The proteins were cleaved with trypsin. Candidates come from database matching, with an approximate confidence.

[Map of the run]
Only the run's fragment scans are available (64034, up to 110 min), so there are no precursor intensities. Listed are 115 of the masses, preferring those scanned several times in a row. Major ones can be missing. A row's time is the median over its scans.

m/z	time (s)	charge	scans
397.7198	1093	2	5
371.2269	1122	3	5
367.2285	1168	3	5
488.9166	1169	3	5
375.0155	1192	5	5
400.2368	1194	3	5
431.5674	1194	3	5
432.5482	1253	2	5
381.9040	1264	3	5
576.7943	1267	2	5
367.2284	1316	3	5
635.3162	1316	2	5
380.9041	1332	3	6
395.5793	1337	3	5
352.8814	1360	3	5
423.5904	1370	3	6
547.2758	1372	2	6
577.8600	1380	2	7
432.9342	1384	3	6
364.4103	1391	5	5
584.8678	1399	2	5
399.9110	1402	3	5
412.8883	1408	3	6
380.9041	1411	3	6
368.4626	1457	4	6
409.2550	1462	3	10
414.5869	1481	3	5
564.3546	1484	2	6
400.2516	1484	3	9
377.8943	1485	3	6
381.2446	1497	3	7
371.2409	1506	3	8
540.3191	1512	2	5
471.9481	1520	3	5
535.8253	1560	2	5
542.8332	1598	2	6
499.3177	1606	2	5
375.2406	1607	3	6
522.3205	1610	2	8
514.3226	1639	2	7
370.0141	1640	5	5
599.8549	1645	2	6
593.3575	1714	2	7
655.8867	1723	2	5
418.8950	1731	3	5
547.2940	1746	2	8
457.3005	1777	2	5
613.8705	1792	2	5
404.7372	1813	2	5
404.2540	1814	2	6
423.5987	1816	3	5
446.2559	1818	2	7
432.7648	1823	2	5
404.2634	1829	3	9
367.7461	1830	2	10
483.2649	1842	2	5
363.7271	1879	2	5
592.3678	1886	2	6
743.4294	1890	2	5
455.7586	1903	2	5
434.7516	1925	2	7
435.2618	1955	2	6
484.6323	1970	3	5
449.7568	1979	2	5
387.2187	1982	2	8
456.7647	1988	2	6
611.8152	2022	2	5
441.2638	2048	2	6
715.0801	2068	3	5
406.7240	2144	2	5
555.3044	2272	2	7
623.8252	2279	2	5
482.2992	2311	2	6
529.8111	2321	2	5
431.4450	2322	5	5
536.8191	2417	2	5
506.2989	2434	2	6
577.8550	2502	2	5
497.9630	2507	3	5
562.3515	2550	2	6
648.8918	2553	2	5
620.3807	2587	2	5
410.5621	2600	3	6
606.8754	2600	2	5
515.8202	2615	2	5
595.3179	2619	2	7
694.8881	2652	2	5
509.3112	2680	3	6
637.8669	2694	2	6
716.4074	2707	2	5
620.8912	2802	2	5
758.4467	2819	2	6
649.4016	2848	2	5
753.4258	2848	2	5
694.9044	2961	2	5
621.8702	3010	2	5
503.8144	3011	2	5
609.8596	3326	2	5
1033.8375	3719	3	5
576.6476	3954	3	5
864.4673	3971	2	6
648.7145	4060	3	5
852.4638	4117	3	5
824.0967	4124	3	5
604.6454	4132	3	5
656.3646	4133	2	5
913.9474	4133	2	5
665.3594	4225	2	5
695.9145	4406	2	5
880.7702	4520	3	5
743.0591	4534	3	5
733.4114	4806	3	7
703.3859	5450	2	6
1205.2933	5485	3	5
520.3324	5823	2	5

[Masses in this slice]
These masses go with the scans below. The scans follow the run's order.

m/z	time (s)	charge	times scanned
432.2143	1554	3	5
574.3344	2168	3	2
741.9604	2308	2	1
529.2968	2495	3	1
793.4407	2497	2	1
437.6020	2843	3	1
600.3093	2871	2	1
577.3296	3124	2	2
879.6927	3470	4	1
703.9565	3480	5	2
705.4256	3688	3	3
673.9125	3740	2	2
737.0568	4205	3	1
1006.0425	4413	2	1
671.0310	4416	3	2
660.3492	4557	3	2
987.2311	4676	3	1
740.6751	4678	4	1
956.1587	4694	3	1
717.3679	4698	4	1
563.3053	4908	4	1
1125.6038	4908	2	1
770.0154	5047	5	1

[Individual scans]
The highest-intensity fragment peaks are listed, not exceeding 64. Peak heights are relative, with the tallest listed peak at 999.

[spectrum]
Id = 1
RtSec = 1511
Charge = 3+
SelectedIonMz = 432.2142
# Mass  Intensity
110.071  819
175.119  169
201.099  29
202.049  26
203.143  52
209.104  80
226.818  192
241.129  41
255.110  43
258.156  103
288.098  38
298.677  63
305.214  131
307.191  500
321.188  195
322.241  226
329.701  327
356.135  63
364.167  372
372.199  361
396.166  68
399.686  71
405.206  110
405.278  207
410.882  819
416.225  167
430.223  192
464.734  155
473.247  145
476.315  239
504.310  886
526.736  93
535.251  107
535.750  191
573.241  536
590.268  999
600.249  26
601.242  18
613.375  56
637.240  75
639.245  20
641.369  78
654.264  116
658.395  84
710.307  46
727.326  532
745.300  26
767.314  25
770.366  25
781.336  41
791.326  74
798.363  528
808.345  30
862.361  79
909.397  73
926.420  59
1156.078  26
Peak labels: nothing assigned
Top hit: not identified

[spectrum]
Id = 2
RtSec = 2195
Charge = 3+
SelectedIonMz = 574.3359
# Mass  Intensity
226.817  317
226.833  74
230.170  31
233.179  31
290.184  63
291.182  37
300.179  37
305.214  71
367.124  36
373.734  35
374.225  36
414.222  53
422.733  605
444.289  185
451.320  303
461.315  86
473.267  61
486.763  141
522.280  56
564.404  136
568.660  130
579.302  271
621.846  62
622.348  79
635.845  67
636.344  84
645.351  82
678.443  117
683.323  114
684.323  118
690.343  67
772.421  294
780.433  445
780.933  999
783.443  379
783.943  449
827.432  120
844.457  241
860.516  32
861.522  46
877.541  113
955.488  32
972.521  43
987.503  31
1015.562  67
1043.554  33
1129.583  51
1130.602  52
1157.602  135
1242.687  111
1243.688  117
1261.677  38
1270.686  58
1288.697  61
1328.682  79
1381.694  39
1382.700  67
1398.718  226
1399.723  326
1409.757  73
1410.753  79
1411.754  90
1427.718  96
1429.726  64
Peak labels:
ion	m/z
whole tag	305.214
b5-NH3++	414.222
b5++	422.733
y1	451.320
b1	461.315
b6++	486.763
b7++	522.280
y2	564.404
precursor-NH3+++	568.660
b8++	579.302
y9-H2O++	621.846
y9-H2O++ 13C	622.348
b9++	635.845
b9++ 13C	636.344
y3	678.443
b5-NH3	827.432
b5	844.457
y5-NH3	860.516
y5	877.541
b6-NH3	955.488
b6	972.521
a7	1015.562
b7	1043.554
b8	1157.602
a9	1242.687
a9 13C	1243.688
b9	1270.686
Top hit: [+304.2071]-RPNGDQANLK[+304.2071], probability 99%

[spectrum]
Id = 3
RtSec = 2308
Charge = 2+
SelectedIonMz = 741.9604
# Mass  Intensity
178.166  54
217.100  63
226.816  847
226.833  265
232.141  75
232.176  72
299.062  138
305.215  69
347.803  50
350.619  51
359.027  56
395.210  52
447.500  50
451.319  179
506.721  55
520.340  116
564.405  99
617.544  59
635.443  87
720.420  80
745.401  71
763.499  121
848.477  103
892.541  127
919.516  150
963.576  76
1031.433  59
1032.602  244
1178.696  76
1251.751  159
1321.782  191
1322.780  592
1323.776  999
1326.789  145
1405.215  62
Peak labels:
ion	m/z
whole tag	305.215
y1	451.319
b2	520.340
y2	564.405
y3	635.443
b4	720.420
y4	763.499
b5	848.477
y5	892.541
b6	919.516
y6	963.576
b7	1032.602
Top hit: SK[+304.2071]AEQALK[+304.2071], probability 99%

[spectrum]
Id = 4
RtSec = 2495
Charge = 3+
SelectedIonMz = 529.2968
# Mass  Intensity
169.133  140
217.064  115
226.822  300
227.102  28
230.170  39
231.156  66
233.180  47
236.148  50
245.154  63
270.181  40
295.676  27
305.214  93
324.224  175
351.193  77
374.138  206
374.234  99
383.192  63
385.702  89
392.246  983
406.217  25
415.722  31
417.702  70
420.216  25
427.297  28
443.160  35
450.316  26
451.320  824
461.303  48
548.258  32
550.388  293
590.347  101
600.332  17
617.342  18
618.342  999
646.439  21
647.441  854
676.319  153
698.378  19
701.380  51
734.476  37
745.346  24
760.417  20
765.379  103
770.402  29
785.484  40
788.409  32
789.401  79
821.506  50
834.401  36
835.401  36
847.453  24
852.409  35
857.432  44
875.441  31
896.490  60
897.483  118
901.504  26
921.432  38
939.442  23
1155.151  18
Peak labels:
ion	m/z
int. PE	227.102
whole tag	305.214
y3++	324.224
int. PEM[+15.9949]	374.138
b1	392.246
y1	451.320
a2	461.303
y2	550.388
a3	590.347
b3-H2O	600.332
b3	618.342
y3	647.441
b4-CH4SO	701.380
y4	734.476
b4	765.379
b5-CH4SO	788.409
y5	821.506
b5-H2O	834.401
b5-H2O 13C	835.401
b5	852.409
b6-CH4SO	875.441
b6-H2O	921.432
b6	939.442
Top hit: [+304.2071]-SPEM[+15.9949]SSPVK[+304.2071], probability 99%

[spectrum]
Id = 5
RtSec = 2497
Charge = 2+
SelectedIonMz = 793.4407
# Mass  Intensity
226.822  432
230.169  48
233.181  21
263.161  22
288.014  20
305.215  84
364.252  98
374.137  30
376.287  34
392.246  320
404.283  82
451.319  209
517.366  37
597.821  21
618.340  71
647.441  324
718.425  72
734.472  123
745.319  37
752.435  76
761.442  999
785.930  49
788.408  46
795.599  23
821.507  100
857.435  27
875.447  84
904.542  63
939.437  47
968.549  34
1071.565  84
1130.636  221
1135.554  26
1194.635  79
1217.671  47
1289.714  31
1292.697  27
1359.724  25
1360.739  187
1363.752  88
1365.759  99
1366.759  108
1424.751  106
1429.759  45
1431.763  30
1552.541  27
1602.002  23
The same neutral mass as scan 4, in a different charge state and at about the same time. The peaks in common include scan 4's b1, b3, b6, y1, y3, y4 and y5.
Peak labels:
ion	m/z
whole tag	305.215
a1	364.252
int. PEM[+15.9949]	374.137
b1	392.246
y1	451.319
y8++	597.821
b3	618.340
y3	647.441
y4	734.472
precursor-CH4SO++	761.442
b5-CH4SO	788.408
y5	821.507
b6-CH4SO	875.447
y6-CH4SO	904.542
b6	939.437
y6	968.549
b8-CH4SO	1071.565
y8-CH4SO	1130.636
b8	1135.554
y8	1194.635
Top hit: [+304.2071]-SPEM[+15.9949]SSPVK[+304.2071], probability 99%

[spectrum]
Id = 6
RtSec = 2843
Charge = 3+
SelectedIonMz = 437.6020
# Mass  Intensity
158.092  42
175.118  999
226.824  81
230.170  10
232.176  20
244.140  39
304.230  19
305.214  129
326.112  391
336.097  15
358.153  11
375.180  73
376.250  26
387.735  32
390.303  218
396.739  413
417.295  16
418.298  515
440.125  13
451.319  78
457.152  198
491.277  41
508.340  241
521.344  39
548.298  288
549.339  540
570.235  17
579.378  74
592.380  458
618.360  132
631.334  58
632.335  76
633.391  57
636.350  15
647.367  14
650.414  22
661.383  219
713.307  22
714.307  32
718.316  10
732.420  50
Peak labels:
ion	m/z
whole tag	305.214
b1	376.250
y1	451.319
b2	491.277
y2	508.340
b3	548.298
y3	579.378
y4-NH3	633.391
y4	650.414
b4	661.383
b5	732.420
Top hit: [+304.2071]-ADGLAAGK[+304.2071], probability 99%

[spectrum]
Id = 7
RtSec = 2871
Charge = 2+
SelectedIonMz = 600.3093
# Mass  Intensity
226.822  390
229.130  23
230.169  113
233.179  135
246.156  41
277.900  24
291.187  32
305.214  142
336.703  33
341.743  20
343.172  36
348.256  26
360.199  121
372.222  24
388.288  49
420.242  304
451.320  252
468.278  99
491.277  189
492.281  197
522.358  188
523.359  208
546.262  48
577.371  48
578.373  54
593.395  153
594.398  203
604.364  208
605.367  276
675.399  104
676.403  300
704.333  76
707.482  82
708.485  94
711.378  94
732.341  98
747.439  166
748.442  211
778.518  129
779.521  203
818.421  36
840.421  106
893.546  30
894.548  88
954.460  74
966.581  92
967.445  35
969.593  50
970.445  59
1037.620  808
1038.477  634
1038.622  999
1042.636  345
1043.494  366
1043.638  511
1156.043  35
Peak labels:
ion	m/z
y2-NH3	229.130
y2	246.156
whole tag	305.214
y3-NH3	343.172
y3	360.199
b1	468.278
y5	546.262
b3	711.378
y6	732.341
b4	840.421
b5	954.460
Top hit: [+304.2071]-YWGENAR, probability 90%

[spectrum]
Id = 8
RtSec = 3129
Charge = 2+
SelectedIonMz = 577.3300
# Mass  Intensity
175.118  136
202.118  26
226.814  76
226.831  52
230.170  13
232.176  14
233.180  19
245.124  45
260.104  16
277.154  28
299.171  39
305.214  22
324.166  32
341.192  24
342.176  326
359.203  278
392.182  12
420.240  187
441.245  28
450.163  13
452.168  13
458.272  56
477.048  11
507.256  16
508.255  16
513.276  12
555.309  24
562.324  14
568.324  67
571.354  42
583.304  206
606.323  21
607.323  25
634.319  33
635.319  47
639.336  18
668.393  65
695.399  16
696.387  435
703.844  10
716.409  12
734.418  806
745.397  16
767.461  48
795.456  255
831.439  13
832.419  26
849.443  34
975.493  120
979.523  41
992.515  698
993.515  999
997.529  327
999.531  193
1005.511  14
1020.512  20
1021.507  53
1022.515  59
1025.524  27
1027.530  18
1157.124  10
Peak labels:
ion	m/z
y1	175.118
y2-NH3	245.124
int. YL	277.154
whole tag	305.214
y3-H2O	341.192
y3-NH3	342.176
y3	359.203
b1	420.240
y4-NH3	441.245
y4	458.272
a2	555.309
precursor-H2O++	568.324
y5	571.354
b2	583.304
a3	668.393
b3	696.387
y6-H2O	716.409
y6	734.418
a4	767.461
b4	795.456
Top hit: [+304.2071]-DYLVPSR, probability 99%

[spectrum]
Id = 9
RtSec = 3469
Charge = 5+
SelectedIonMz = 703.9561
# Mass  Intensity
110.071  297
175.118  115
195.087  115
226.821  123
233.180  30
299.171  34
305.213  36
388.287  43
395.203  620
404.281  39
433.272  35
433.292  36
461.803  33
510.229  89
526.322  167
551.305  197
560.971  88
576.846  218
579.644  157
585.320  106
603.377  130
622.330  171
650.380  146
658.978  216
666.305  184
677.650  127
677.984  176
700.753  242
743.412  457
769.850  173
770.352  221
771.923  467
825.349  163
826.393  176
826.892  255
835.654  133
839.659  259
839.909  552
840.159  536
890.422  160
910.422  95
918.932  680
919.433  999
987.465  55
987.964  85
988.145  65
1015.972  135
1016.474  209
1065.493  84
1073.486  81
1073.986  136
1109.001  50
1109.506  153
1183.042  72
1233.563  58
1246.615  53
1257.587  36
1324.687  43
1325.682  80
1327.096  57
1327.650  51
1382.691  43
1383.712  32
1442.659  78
Peak labels:
ion	m/z
imm(H)	110.071
y1	175.118
int. GH	195.087
int. GQL	299.171
whole tag	305.213
y3	395.203
b1	433.272
b2++	433.292
b3++	461.803
y4	510.229
b4++	526.322
b5++	576.846
b11+++	579.644
b12+++	622.330
b6++	650.380
y17+++	677.650
y17+++ 13C	677.984
b8++	743.412
y12++	769.850
y12++ 13C	770.352
b9++	771.923
y6	825.349
y13++	826.393
y13++ 13C	826.892
y14++	890.422
y15-NH3++	910.422
y15++	918.932
y15++ 13C	919.433
y16++	987.465
y16++ 13C	987.964
y17++	1015.972
y17++ 13C	1016.474
y18++	1073.486
y18++ 13C	1073.986
y19++	1109.001
Top hit: [+304.2071]-QK[+304.2071]GETFADGHGQLLNTNRDWEDGYR, probability 99%

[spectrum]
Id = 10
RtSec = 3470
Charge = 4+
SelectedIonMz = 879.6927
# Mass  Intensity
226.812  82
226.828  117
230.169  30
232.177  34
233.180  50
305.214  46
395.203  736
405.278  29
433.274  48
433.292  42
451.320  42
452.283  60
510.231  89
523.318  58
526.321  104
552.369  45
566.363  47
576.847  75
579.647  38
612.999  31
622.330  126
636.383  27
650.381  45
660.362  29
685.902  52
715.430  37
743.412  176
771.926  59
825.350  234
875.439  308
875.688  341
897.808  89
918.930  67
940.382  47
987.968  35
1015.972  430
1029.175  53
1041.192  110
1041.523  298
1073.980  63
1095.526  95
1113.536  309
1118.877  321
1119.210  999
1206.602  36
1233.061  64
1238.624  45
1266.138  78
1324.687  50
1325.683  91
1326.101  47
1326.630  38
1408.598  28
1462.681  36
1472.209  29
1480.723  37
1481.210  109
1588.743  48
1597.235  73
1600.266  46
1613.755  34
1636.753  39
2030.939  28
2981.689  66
The same neutral mass as scan 9, at another charge and at about the same time. Shared peaks include scan 9's b9++, b11+++, b12+++, y3, y4, y6, y15++ and y17++.
Peak labels:
ion	m/z
whole tag	305.214
y3	395.203
a1	405.278
b1	433.274
b2++	433.292
y4	510.231
b4++	526.321
b5++	576.847
b11+++	579.647
b12+++	622.330
b6++	650.381
b7++	685.902
b8++	743.412
b9++	771.926
y6	825.350
precursor-NH3++++	875.439
precursor-NH3++++ 13C	875.688
b19+++	897.808
y15++	918.930
y7	940.382
y17++	1015.972
b22+++	1041.192
b22+++ 13C	1041.523
y21++	1233.061
y23++	1326.101
y11-NH3	1408.598
y17	2030.939
Top hit: [+304.2071]-QK[+304.2071]GETFADGHGQLLNTNRDWEDGYR, probability 99%

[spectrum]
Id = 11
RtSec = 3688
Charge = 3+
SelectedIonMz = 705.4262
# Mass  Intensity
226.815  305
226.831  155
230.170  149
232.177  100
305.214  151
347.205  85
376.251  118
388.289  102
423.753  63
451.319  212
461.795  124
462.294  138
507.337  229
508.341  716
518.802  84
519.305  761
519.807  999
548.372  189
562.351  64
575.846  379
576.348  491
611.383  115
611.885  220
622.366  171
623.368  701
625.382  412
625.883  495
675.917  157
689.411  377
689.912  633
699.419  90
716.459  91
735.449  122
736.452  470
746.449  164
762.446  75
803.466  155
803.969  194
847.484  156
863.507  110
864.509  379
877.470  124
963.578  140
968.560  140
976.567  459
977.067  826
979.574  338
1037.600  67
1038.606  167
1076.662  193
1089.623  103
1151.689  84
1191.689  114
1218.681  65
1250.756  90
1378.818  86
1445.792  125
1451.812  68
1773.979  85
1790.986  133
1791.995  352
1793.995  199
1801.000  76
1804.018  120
Peak labels:
ion	m/z
whole tag	305.214
b1	376.251
y5-H2O++	423.753
y1	451.319
b3++	462.294
y2	508.341
b4++	519.807
b5++	576.348
y3	623.368
b6++	625.883
b7++	689.912
precursor-H2O+++	699.419
y4	736.452
b8++	746.449
b9++	803.969
y5-NH3	847.484
y5	864.509
y6	963.578
b4	1038.606
y7	1076.662
b5	1151.689
y8	1191.689
b6	1250.756
b7	1378.818
Top hit: [+304.2071]-AK[+304.2071]DDLVQIDGK[+304.2071], probability 99%

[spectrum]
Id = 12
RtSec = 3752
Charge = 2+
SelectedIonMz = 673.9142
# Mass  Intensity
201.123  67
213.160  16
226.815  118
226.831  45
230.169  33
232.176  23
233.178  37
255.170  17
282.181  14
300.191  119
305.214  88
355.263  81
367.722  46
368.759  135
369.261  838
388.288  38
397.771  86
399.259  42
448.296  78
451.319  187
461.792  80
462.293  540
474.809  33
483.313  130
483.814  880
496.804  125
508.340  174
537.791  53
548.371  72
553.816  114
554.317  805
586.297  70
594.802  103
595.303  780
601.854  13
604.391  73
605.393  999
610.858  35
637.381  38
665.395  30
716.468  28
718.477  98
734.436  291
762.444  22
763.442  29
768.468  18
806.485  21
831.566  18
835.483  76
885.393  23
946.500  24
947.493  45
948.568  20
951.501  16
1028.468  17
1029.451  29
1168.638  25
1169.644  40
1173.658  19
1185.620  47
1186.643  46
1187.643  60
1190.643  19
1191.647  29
Peak labels:
ion	m/z
b2	201.123
b3-H2O	282.181
b3	300.191
whole tag	305.214
b4	399.259
y1	451.319
y2	508.340
y3	637.381
precursor-NH3++	665.395
y4	734.436
y5	835.483
y6	948.568
Top hit: SLVVLTPEGK[+304.2071], probability 90%

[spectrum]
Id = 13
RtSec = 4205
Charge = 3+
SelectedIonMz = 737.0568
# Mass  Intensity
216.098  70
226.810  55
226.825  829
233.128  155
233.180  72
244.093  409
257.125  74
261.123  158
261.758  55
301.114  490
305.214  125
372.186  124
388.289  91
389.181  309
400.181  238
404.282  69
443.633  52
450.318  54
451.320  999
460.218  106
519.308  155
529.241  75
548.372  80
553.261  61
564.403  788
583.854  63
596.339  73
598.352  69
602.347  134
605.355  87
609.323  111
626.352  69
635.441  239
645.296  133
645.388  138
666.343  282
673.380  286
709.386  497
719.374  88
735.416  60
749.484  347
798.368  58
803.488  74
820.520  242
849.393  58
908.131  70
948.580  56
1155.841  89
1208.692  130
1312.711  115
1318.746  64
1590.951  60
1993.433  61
Peak labels:
ion	m/z
a2	216.098
int. PY-CO	233.128
b2	244.093
int. ANA	257.125
int. PY	261.123
b3	301.114
whole tag	305.214
a4	372.186
int. PYQ	389.181
b4	400.181
y1	451.320
int. PYQA	460.218
b6-NH3	553.261
y2	564.403
y8-NH3++	596.339
y3	635.441
int. PYQANA	645.296
y4	749.484
b9-NH3	798.368
y5-NH3	803.488
y5	820.520
y6	948.580
y8	1208.692
Top hit: NEGVVASSAWPYQANALK[+304.2071], probability 99%

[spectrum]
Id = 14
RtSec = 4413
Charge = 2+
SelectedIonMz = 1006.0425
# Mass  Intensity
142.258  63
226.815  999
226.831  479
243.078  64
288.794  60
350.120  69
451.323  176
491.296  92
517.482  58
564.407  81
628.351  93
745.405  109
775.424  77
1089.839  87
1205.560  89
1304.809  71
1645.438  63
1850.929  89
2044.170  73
Peak labels:
ion	m/z
y1	451.323
b1	491.296
y2	564.407
b2	628.351
b3	775.424
b7	1205.560
Top hit: [+304.2071]-WHFEEGDEILK[+304.2071], probability 99%

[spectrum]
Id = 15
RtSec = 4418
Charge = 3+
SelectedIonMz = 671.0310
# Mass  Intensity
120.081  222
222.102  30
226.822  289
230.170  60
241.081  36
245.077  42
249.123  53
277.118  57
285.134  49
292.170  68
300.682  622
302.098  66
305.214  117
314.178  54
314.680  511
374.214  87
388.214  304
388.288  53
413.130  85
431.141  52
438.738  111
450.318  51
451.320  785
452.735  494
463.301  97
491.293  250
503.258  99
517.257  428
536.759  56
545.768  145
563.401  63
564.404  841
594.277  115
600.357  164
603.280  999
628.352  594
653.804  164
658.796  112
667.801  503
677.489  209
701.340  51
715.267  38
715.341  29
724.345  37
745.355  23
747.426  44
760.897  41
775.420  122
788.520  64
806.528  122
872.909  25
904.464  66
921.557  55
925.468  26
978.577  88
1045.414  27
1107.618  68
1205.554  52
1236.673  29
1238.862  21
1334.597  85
The same neutral mass as scan 14, in a different charge state and at about the same time. Shared peaks include that scan's b1, b2, b3, b7, y1 and y2.
Peak labels:
ion	m/z
imm(F)	120.081
int. DE	245.077
int. FE-CO	249.123
int. FE	277.118
int. HF	285.134
int. EGD	302.098
whole tag	305.214
b2++	314.680
b3++	388.214
int. EEGD	431.141
y1	451.320
b4++	452.735
a1	463.301
b1	491.293
b5++	517.257
b6-H2O++	536.759
b6++	545.768
y2	564.404
b7-H2O++	594.277
a2	600.357
b7++	603.280
b2	628.352
b8-H2O++	658.796
b8++	667.801
y3	677.489
b9-H2O++	715.341
b9++	724.345
a3	747.426
y10++	760.897
b3	775.420
y4-H2O	788.520
y4	806.528
b4	904.464
y5	921.557
y6	978.577
y7	1107.618
b7	1205.554
y8	1236.673
b8	1334.597
Top hit: [+304.2071]-WHFEEGDEILK[+304.2071], probability 99%

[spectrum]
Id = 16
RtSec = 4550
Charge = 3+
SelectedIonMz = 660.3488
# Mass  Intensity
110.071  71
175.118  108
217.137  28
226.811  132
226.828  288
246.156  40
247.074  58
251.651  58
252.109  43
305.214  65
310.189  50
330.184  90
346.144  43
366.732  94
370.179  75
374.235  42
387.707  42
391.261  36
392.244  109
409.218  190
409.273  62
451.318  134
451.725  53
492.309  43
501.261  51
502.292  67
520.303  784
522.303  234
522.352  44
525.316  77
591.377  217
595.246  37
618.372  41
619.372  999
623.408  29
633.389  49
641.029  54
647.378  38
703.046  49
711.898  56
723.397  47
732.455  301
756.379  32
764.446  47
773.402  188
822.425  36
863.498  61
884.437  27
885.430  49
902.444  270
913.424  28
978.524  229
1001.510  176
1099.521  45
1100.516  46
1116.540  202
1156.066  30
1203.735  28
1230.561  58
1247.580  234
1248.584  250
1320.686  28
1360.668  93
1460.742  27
Peak labels:
ion	m/z
imm(H)	110.071
y1	175.118
y2	246.156
int. MD	247.074
int. NH	252.109
whole tag	305.214
y5++	330.184
int. MDV	346.144
b1	392.244
y3	409.218
y7++	451.725
a2	492.309
y8++	501.261
b2-H2O	502.292
b2	520.303
y4	522.303
a3	591.377
b3	619.372
b4	732.455
y6-NH3	756.379
y6	773.402
b5	863.498
y7-H2O	884.437
y7	902.444
b6	978.524
y8	1001.510
y9-NH3	1099.521
y9-NH3 13C	1100.516
y9	1116.540
y10-NH3	1230.561
y10	1247.580
y10 13C	1248.584
b9	1320.686
y11	1360.668
Top hit: [+304.2071]-SQVIMDVENHLYAR, probability 65%; alternatively [+304.2071]-SQVIMDVENHIYAR, probability 35%

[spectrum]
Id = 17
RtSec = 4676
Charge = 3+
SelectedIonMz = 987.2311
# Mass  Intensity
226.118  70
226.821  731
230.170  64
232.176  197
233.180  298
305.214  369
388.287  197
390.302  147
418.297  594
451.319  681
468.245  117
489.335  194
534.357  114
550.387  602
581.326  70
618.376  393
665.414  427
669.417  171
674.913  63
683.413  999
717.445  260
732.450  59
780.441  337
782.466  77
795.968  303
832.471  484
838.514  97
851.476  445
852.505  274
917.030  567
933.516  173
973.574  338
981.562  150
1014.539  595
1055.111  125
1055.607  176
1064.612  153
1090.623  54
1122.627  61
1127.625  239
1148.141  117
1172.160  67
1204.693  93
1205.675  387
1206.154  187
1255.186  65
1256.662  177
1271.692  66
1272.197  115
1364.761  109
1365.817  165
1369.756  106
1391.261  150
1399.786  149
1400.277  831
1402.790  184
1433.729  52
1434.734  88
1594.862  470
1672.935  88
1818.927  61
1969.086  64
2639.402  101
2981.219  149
Peak labels:
ion	m/z
int. PQ	226.118
whole tag	305.214
a1	390.302
b1	418.297
y1	451.319
int. PQLE	468.245
b2	489.335
int. TK[+304.2071]	534.357
y2	550.387
int. PQLEI	581.326
b3	618.376
y3	665.414
b7++	683.413
b4	717.445
y4	780.441
b9++	795.968
b5	832.471
y5	851.476
b10++	852.505
b11++	917.030
b6	933.516
b12++	973.574
precursor-NH3+++	981.562
y6	1014.539
b13++	1055.111
y13-H2O++	1055.607
y13++	1064.612
b14++	1090.623
y7	1127.625
b15++	1148.141
b17++	1255.186
y8	1256.662
y17++	1271.692
y17++ 13C	1272.197
b7	1365.817
y9	1369.756
y11	1594.862
Top hit: [+304.2071]-LAEVDTK[+304.2071]PQLEIYADDVK[+304.2071], probability 99%

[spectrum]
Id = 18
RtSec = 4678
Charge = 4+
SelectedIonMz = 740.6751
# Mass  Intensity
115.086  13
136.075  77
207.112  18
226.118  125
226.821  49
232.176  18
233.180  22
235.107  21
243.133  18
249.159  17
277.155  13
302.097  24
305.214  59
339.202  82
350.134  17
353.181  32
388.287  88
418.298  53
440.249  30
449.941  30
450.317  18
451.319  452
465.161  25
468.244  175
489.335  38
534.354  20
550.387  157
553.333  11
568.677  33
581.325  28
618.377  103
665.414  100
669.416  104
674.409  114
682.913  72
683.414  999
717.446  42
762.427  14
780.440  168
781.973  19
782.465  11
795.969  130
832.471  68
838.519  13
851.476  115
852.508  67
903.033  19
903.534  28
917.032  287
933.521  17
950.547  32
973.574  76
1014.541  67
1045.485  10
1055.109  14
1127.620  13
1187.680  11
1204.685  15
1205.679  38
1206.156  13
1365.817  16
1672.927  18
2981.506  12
Same neutral mass as scan 17, at another charge and at about the same time. Shared peaks include scan 17's b13++, y1, y2, y3, y4, y5, y6 and y7.
Peak labels:
ion	m/z
imm(Y)	136.075
int. YA-CO	207.112
int. PQ	226.118
int. YA	235.107
int. LE	243.133
int. IY-CO	249.159
int. IY	277.155
int. ADD	302.097
whole tag	305.214
int. PQL	339.202
int. YAD	350.134
b1	418.298
y1	451.319
int. YADD	465.161
int. PQLE	468.244
b2	489.335
int. TK[+304.2071]	534.354
y2	550.387
int. PQLEI	581.325
b3	618.377
y3	665.414
b7-H2O++	674.409
b7++	683.414
b4	717.446
y4-H2O	762.427
y4	780.440
b9++	795.969
b5	832.471
y5	851.476
b10++	852.508
b11++	917.032
b6	933.521
b12++	973.574
y6	1014.541
b13++	1055.109
y7	1127.620
b7	1365.817
Top hit: [+304.2071]-LAEVDTK[+304.2071]PQLEIYADDVK[+304.2071], probability 99%

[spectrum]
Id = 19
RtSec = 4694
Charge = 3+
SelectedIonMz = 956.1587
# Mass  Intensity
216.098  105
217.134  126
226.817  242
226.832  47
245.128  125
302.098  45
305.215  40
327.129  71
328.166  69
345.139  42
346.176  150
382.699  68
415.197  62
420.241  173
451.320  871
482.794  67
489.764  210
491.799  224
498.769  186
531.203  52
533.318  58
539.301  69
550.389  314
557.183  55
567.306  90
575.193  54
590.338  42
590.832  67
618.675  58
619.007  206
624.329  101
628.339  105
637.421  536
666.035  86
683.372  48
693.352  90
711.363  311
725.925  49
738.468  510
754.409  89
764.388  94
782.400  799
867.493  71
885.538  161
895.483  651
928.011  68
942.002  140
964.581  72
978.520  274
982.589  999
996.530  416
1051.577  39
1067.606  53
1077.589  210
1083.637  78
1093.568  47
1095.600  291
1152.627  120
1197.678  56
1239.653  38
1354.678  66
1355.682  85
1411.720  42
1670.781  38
Peak labels:
ion	m/z
int. NT	216.098
int. PF-CO	217.134
int. PF	245.128
int. DGE	302.098
whole tag	305.215
int. ENT-H2O	327.129
int. TPF-H2O	328.166
int. ENT	345.139
int. TPF	346.176
b1	420.241
y1	451.320
y6-H2O++	482.794
y6++	491.799
y7-H2O++	533.318
y2	550.389
b2	567.306
y8-H2O++	590.338
y8-NH3++	590.832
b3	624.329
y3	637.421
a4	683.372
b4-H2O	693.352
b4	711.363
y4	738.468
a5	754.409
b5-H2O	764.388
b5	782.400
a6	867.493
y5	885.538
b6	895.483
y6-H2O	964.581
b7-H2O	978.520
y6	982.589
b7	996.530
a8	1067.606
b8-H2O	1077.589
y7	1083.637
b8	1095.600
b9	1152.627
y8	1197.678
b10	1239.653
b11	1354.678
b11 13C	1355.682
Top hit: [+304.2071]-DFGSAITVGSDGEENTPFTSVK[+304.2071], probability 99%

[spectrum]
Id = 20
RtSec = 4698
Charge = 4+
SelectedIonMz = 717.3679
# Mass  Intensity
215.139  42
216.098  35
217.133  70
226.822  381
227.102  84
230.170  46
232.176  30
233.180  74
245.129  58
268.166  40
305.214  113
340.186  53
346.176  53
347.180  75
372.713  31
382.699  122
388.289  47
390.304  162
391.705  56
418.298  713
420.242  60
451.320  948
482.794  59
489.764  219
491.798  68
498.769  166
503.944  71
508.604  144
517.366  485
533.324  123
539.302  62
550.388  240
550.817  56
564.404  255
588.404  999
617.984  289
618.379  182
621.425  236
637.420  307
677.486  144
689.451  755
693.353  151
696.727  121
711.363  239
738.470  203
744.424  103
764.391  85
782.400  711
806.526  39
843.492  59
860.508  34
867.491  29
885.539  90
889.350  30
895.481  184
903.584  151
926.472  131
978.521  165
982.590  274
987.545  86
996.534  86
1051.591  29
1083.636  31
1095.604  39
The same neutral mass as scan 19, at another charge and at about the same time. The peaks in common include scan 19's y1, y2, y3, y4, y5, y6, y6++ and y7.
Peak labels:
ion	m/z
int. GSA	216.098
whole tag	305.214
int. TPF	346.176
b1	420.242
y1	451.320
y6-H2O++	482.794
y6++	491.798
y2	550.388
y3	637.420
b4-H2O	693.353
b4	711.363
y4	738.470
b5-H2O	764.391
b5	782.400
a6	867.491
y5	885.539
b6	895.481
b7-H2O	978.521
y6	982.590
b7	996.534
y7	1083.636
b8	1095.604
Top hit: [+304.2071]-DFGSAITVGSDGEENTPFTSVK[+304.2071], probability 99%

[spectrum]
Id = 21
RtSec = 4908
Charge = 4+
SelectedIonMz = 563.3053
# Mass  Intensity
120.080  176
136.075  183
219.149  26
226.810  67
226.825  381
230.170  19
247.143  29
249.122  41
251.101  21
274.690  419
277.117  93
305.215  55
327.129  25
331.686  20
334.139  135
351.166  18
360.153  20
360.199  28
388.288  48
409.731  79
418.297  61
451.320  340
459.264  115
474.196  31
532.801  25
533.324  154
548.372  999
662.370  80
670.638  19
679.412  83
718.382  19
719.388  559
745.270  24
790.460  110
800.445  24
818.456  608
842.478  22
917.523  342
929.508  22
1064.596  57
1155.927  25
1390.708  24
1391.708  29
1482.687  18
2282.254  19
Peak labels:
ion	m/z
imm(F)	120.080
imm(Y)	136.075
int. VF-CO	219.149
int. VF	247.143
int. FE-CO	249.122
int. SY	251.101
y2++	274.690
int. FE	277.117
whole tag	305.215
int. FEG	334.139
b1	418.297
y1	451.320
b2	533.324
y2	548.372
b3	662.370
y3	679.412
b4	719.388
a5	790.460
b5-H2O	800.445
b5	818.456
y4	842.478
b6	917.523
y5	929.508
b7	1064.596
b11-H2O	1390.708
b11-H2O 13C	1391.708
Top hit: [+304.2071]-IDEGVVFEGASYMPK[+304.2071], probability 99%

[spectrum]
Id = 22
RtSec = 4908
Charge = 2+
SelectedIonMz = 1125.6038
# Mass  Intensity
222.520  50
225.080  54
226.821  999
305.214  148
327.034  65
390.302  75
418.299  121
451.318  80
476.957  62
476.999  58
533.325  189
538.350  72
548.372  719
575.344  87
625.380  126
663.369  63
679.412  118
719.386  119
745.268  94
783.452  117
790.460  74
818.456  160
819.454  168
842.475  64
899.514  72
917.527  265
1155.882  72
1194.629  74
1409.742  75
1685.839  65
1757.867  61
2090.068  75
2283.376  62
Same neutral mass as scan 21, at another charge and at about the same time. The peaks in common include that scan's b2, b4, b5, b6, y1, y2, y3 and y4.
Peak labels:
ion	m/z
whole tag	305.214
a1	390.302
b1	418.299
y1	451.318
b2	533.325
y2	548.372
y3	679.412
b4	719.386
a5	790.460
b5	818.456
b5 13C	819.454
y4	842.475
b6-H2O	899.514
b6	917.527
Top hit: [+304.2071]-IDEGVVFEGASYMPK[+304.2071], probability 99%

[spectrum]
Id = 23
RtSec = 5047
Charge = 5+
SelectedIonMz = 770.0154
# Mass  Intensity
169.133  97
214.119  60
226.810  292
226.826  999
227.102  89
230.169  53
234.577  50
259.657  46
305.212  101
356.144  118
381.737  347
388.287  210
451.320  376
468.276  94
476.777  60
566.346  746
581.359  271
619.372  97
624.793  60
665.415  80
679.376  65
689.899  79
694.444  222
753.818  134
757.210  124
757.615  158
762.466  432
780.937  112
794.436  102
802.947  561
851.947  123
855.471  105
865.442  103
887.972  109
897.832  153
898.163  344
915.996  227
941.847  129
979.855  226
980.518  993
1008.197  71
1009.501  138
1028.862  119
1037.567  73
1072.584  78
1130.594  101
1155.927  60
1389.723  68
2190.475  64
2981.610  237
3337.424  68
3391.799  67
Peak labels:
ion	m/z
int. EP	227.102
whole tag	305.212
int. PEE	356.144
y4++	381.737
y1	451.320
b1	468.276
y2	566.346
b2	581.359
int. ADK[+304.2071]	619.372
y3	665.415
b3	694.444
precursor-CH4SO^5	757.210
y4	762.466
y8++	794.436
b11++	802.947
y9++	851.947
b18+++	897.832
b18+++ 13C	898.163
b13++	915.996
b14++	980.518
b21+++	1028.862
b16++	1072.584
Top hit: [+304.2071]-YLIQELGREPTPEEIADK[+304.2071]M[+15.9949]DMPVDK[+304.2071], probability 65%; alternatively [+304.2071]-YLIQELGREPTPEEIADK[+304.2071]MDM[+15.9949]PVDK[+304.2071], probability 35%

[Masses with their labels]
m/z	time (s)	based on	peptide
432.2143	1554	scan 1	not assigned
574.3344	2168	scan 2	[+304.2071]-RPNGDQANLK[+304.2071]
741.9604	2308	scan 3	SK[+304.2071]AEQALK[+304.2071]
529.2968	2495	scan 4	[+304.2071]-SPEM[+15.9949]SSPVK[+304.2071]
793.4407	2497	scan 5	[+304.2071]-SPEM[+15.9949]SSPVK[+304.2071]
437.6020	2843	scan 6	[+304.2071]-ADGLAAGK[+304.2071]
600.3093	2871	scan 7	[+304.2071]-YWGENAR
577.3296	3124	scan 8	[+304.2071]-DYLVPSR
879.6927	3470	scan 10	[+304.2071]-QK[+304.2071]GETFADGHGQLLNTNRDWEDGYR
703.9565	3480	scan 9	[+304.2071]-QK[+304.2071]GETFADGHGQLLNTNRDWEDGYR
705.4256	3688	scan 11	[+304.2071]-AK[+304.2071]DDLVQIDGK[+304.2071]
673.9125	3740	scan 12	SLVVLTPEGK[+304.2071]
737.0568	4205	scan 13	NEGVVASSAWPYQANALK[+304.2071]
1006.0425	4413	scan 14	[+304.2071]-WHFEEGDEILK[+304.2071]
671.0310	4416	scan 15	[+304.2071]-WHFEEGDEILK[+304.2071]
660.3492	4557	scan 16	[+304.2071]-SQVIMDVENHLYAR (I or L uncertain)
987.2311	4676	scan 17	[+304.2071]-LAEVDTK[+304.2071]PQLEIYADDVK[+304.2071]
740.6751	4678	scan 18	[+304.2071]-LAEVDTK[+304.2071]PQLEIYADDVK[+304.2071]
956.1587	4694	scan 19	[+304.2071]-DFGSAITVGSDGEENTPFTSVK[+304.2071]
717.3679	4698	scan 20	[+304.2071]-DFGSAITVGSDGEENTPFTSVK[+304.2071]
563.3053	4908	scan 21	[+304.2071]-IDEGVVFEGASYMPK[+304.2071]
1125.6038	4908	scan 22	[+304.2071]-IDEGVVFEGASYMPK[+304.2071]
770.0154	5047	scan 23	[+304.2071]-YLIQELGREPTPEEIADK[+304.2071]M[+15.9949]DMPVDK[+304.2071] (site uncertain)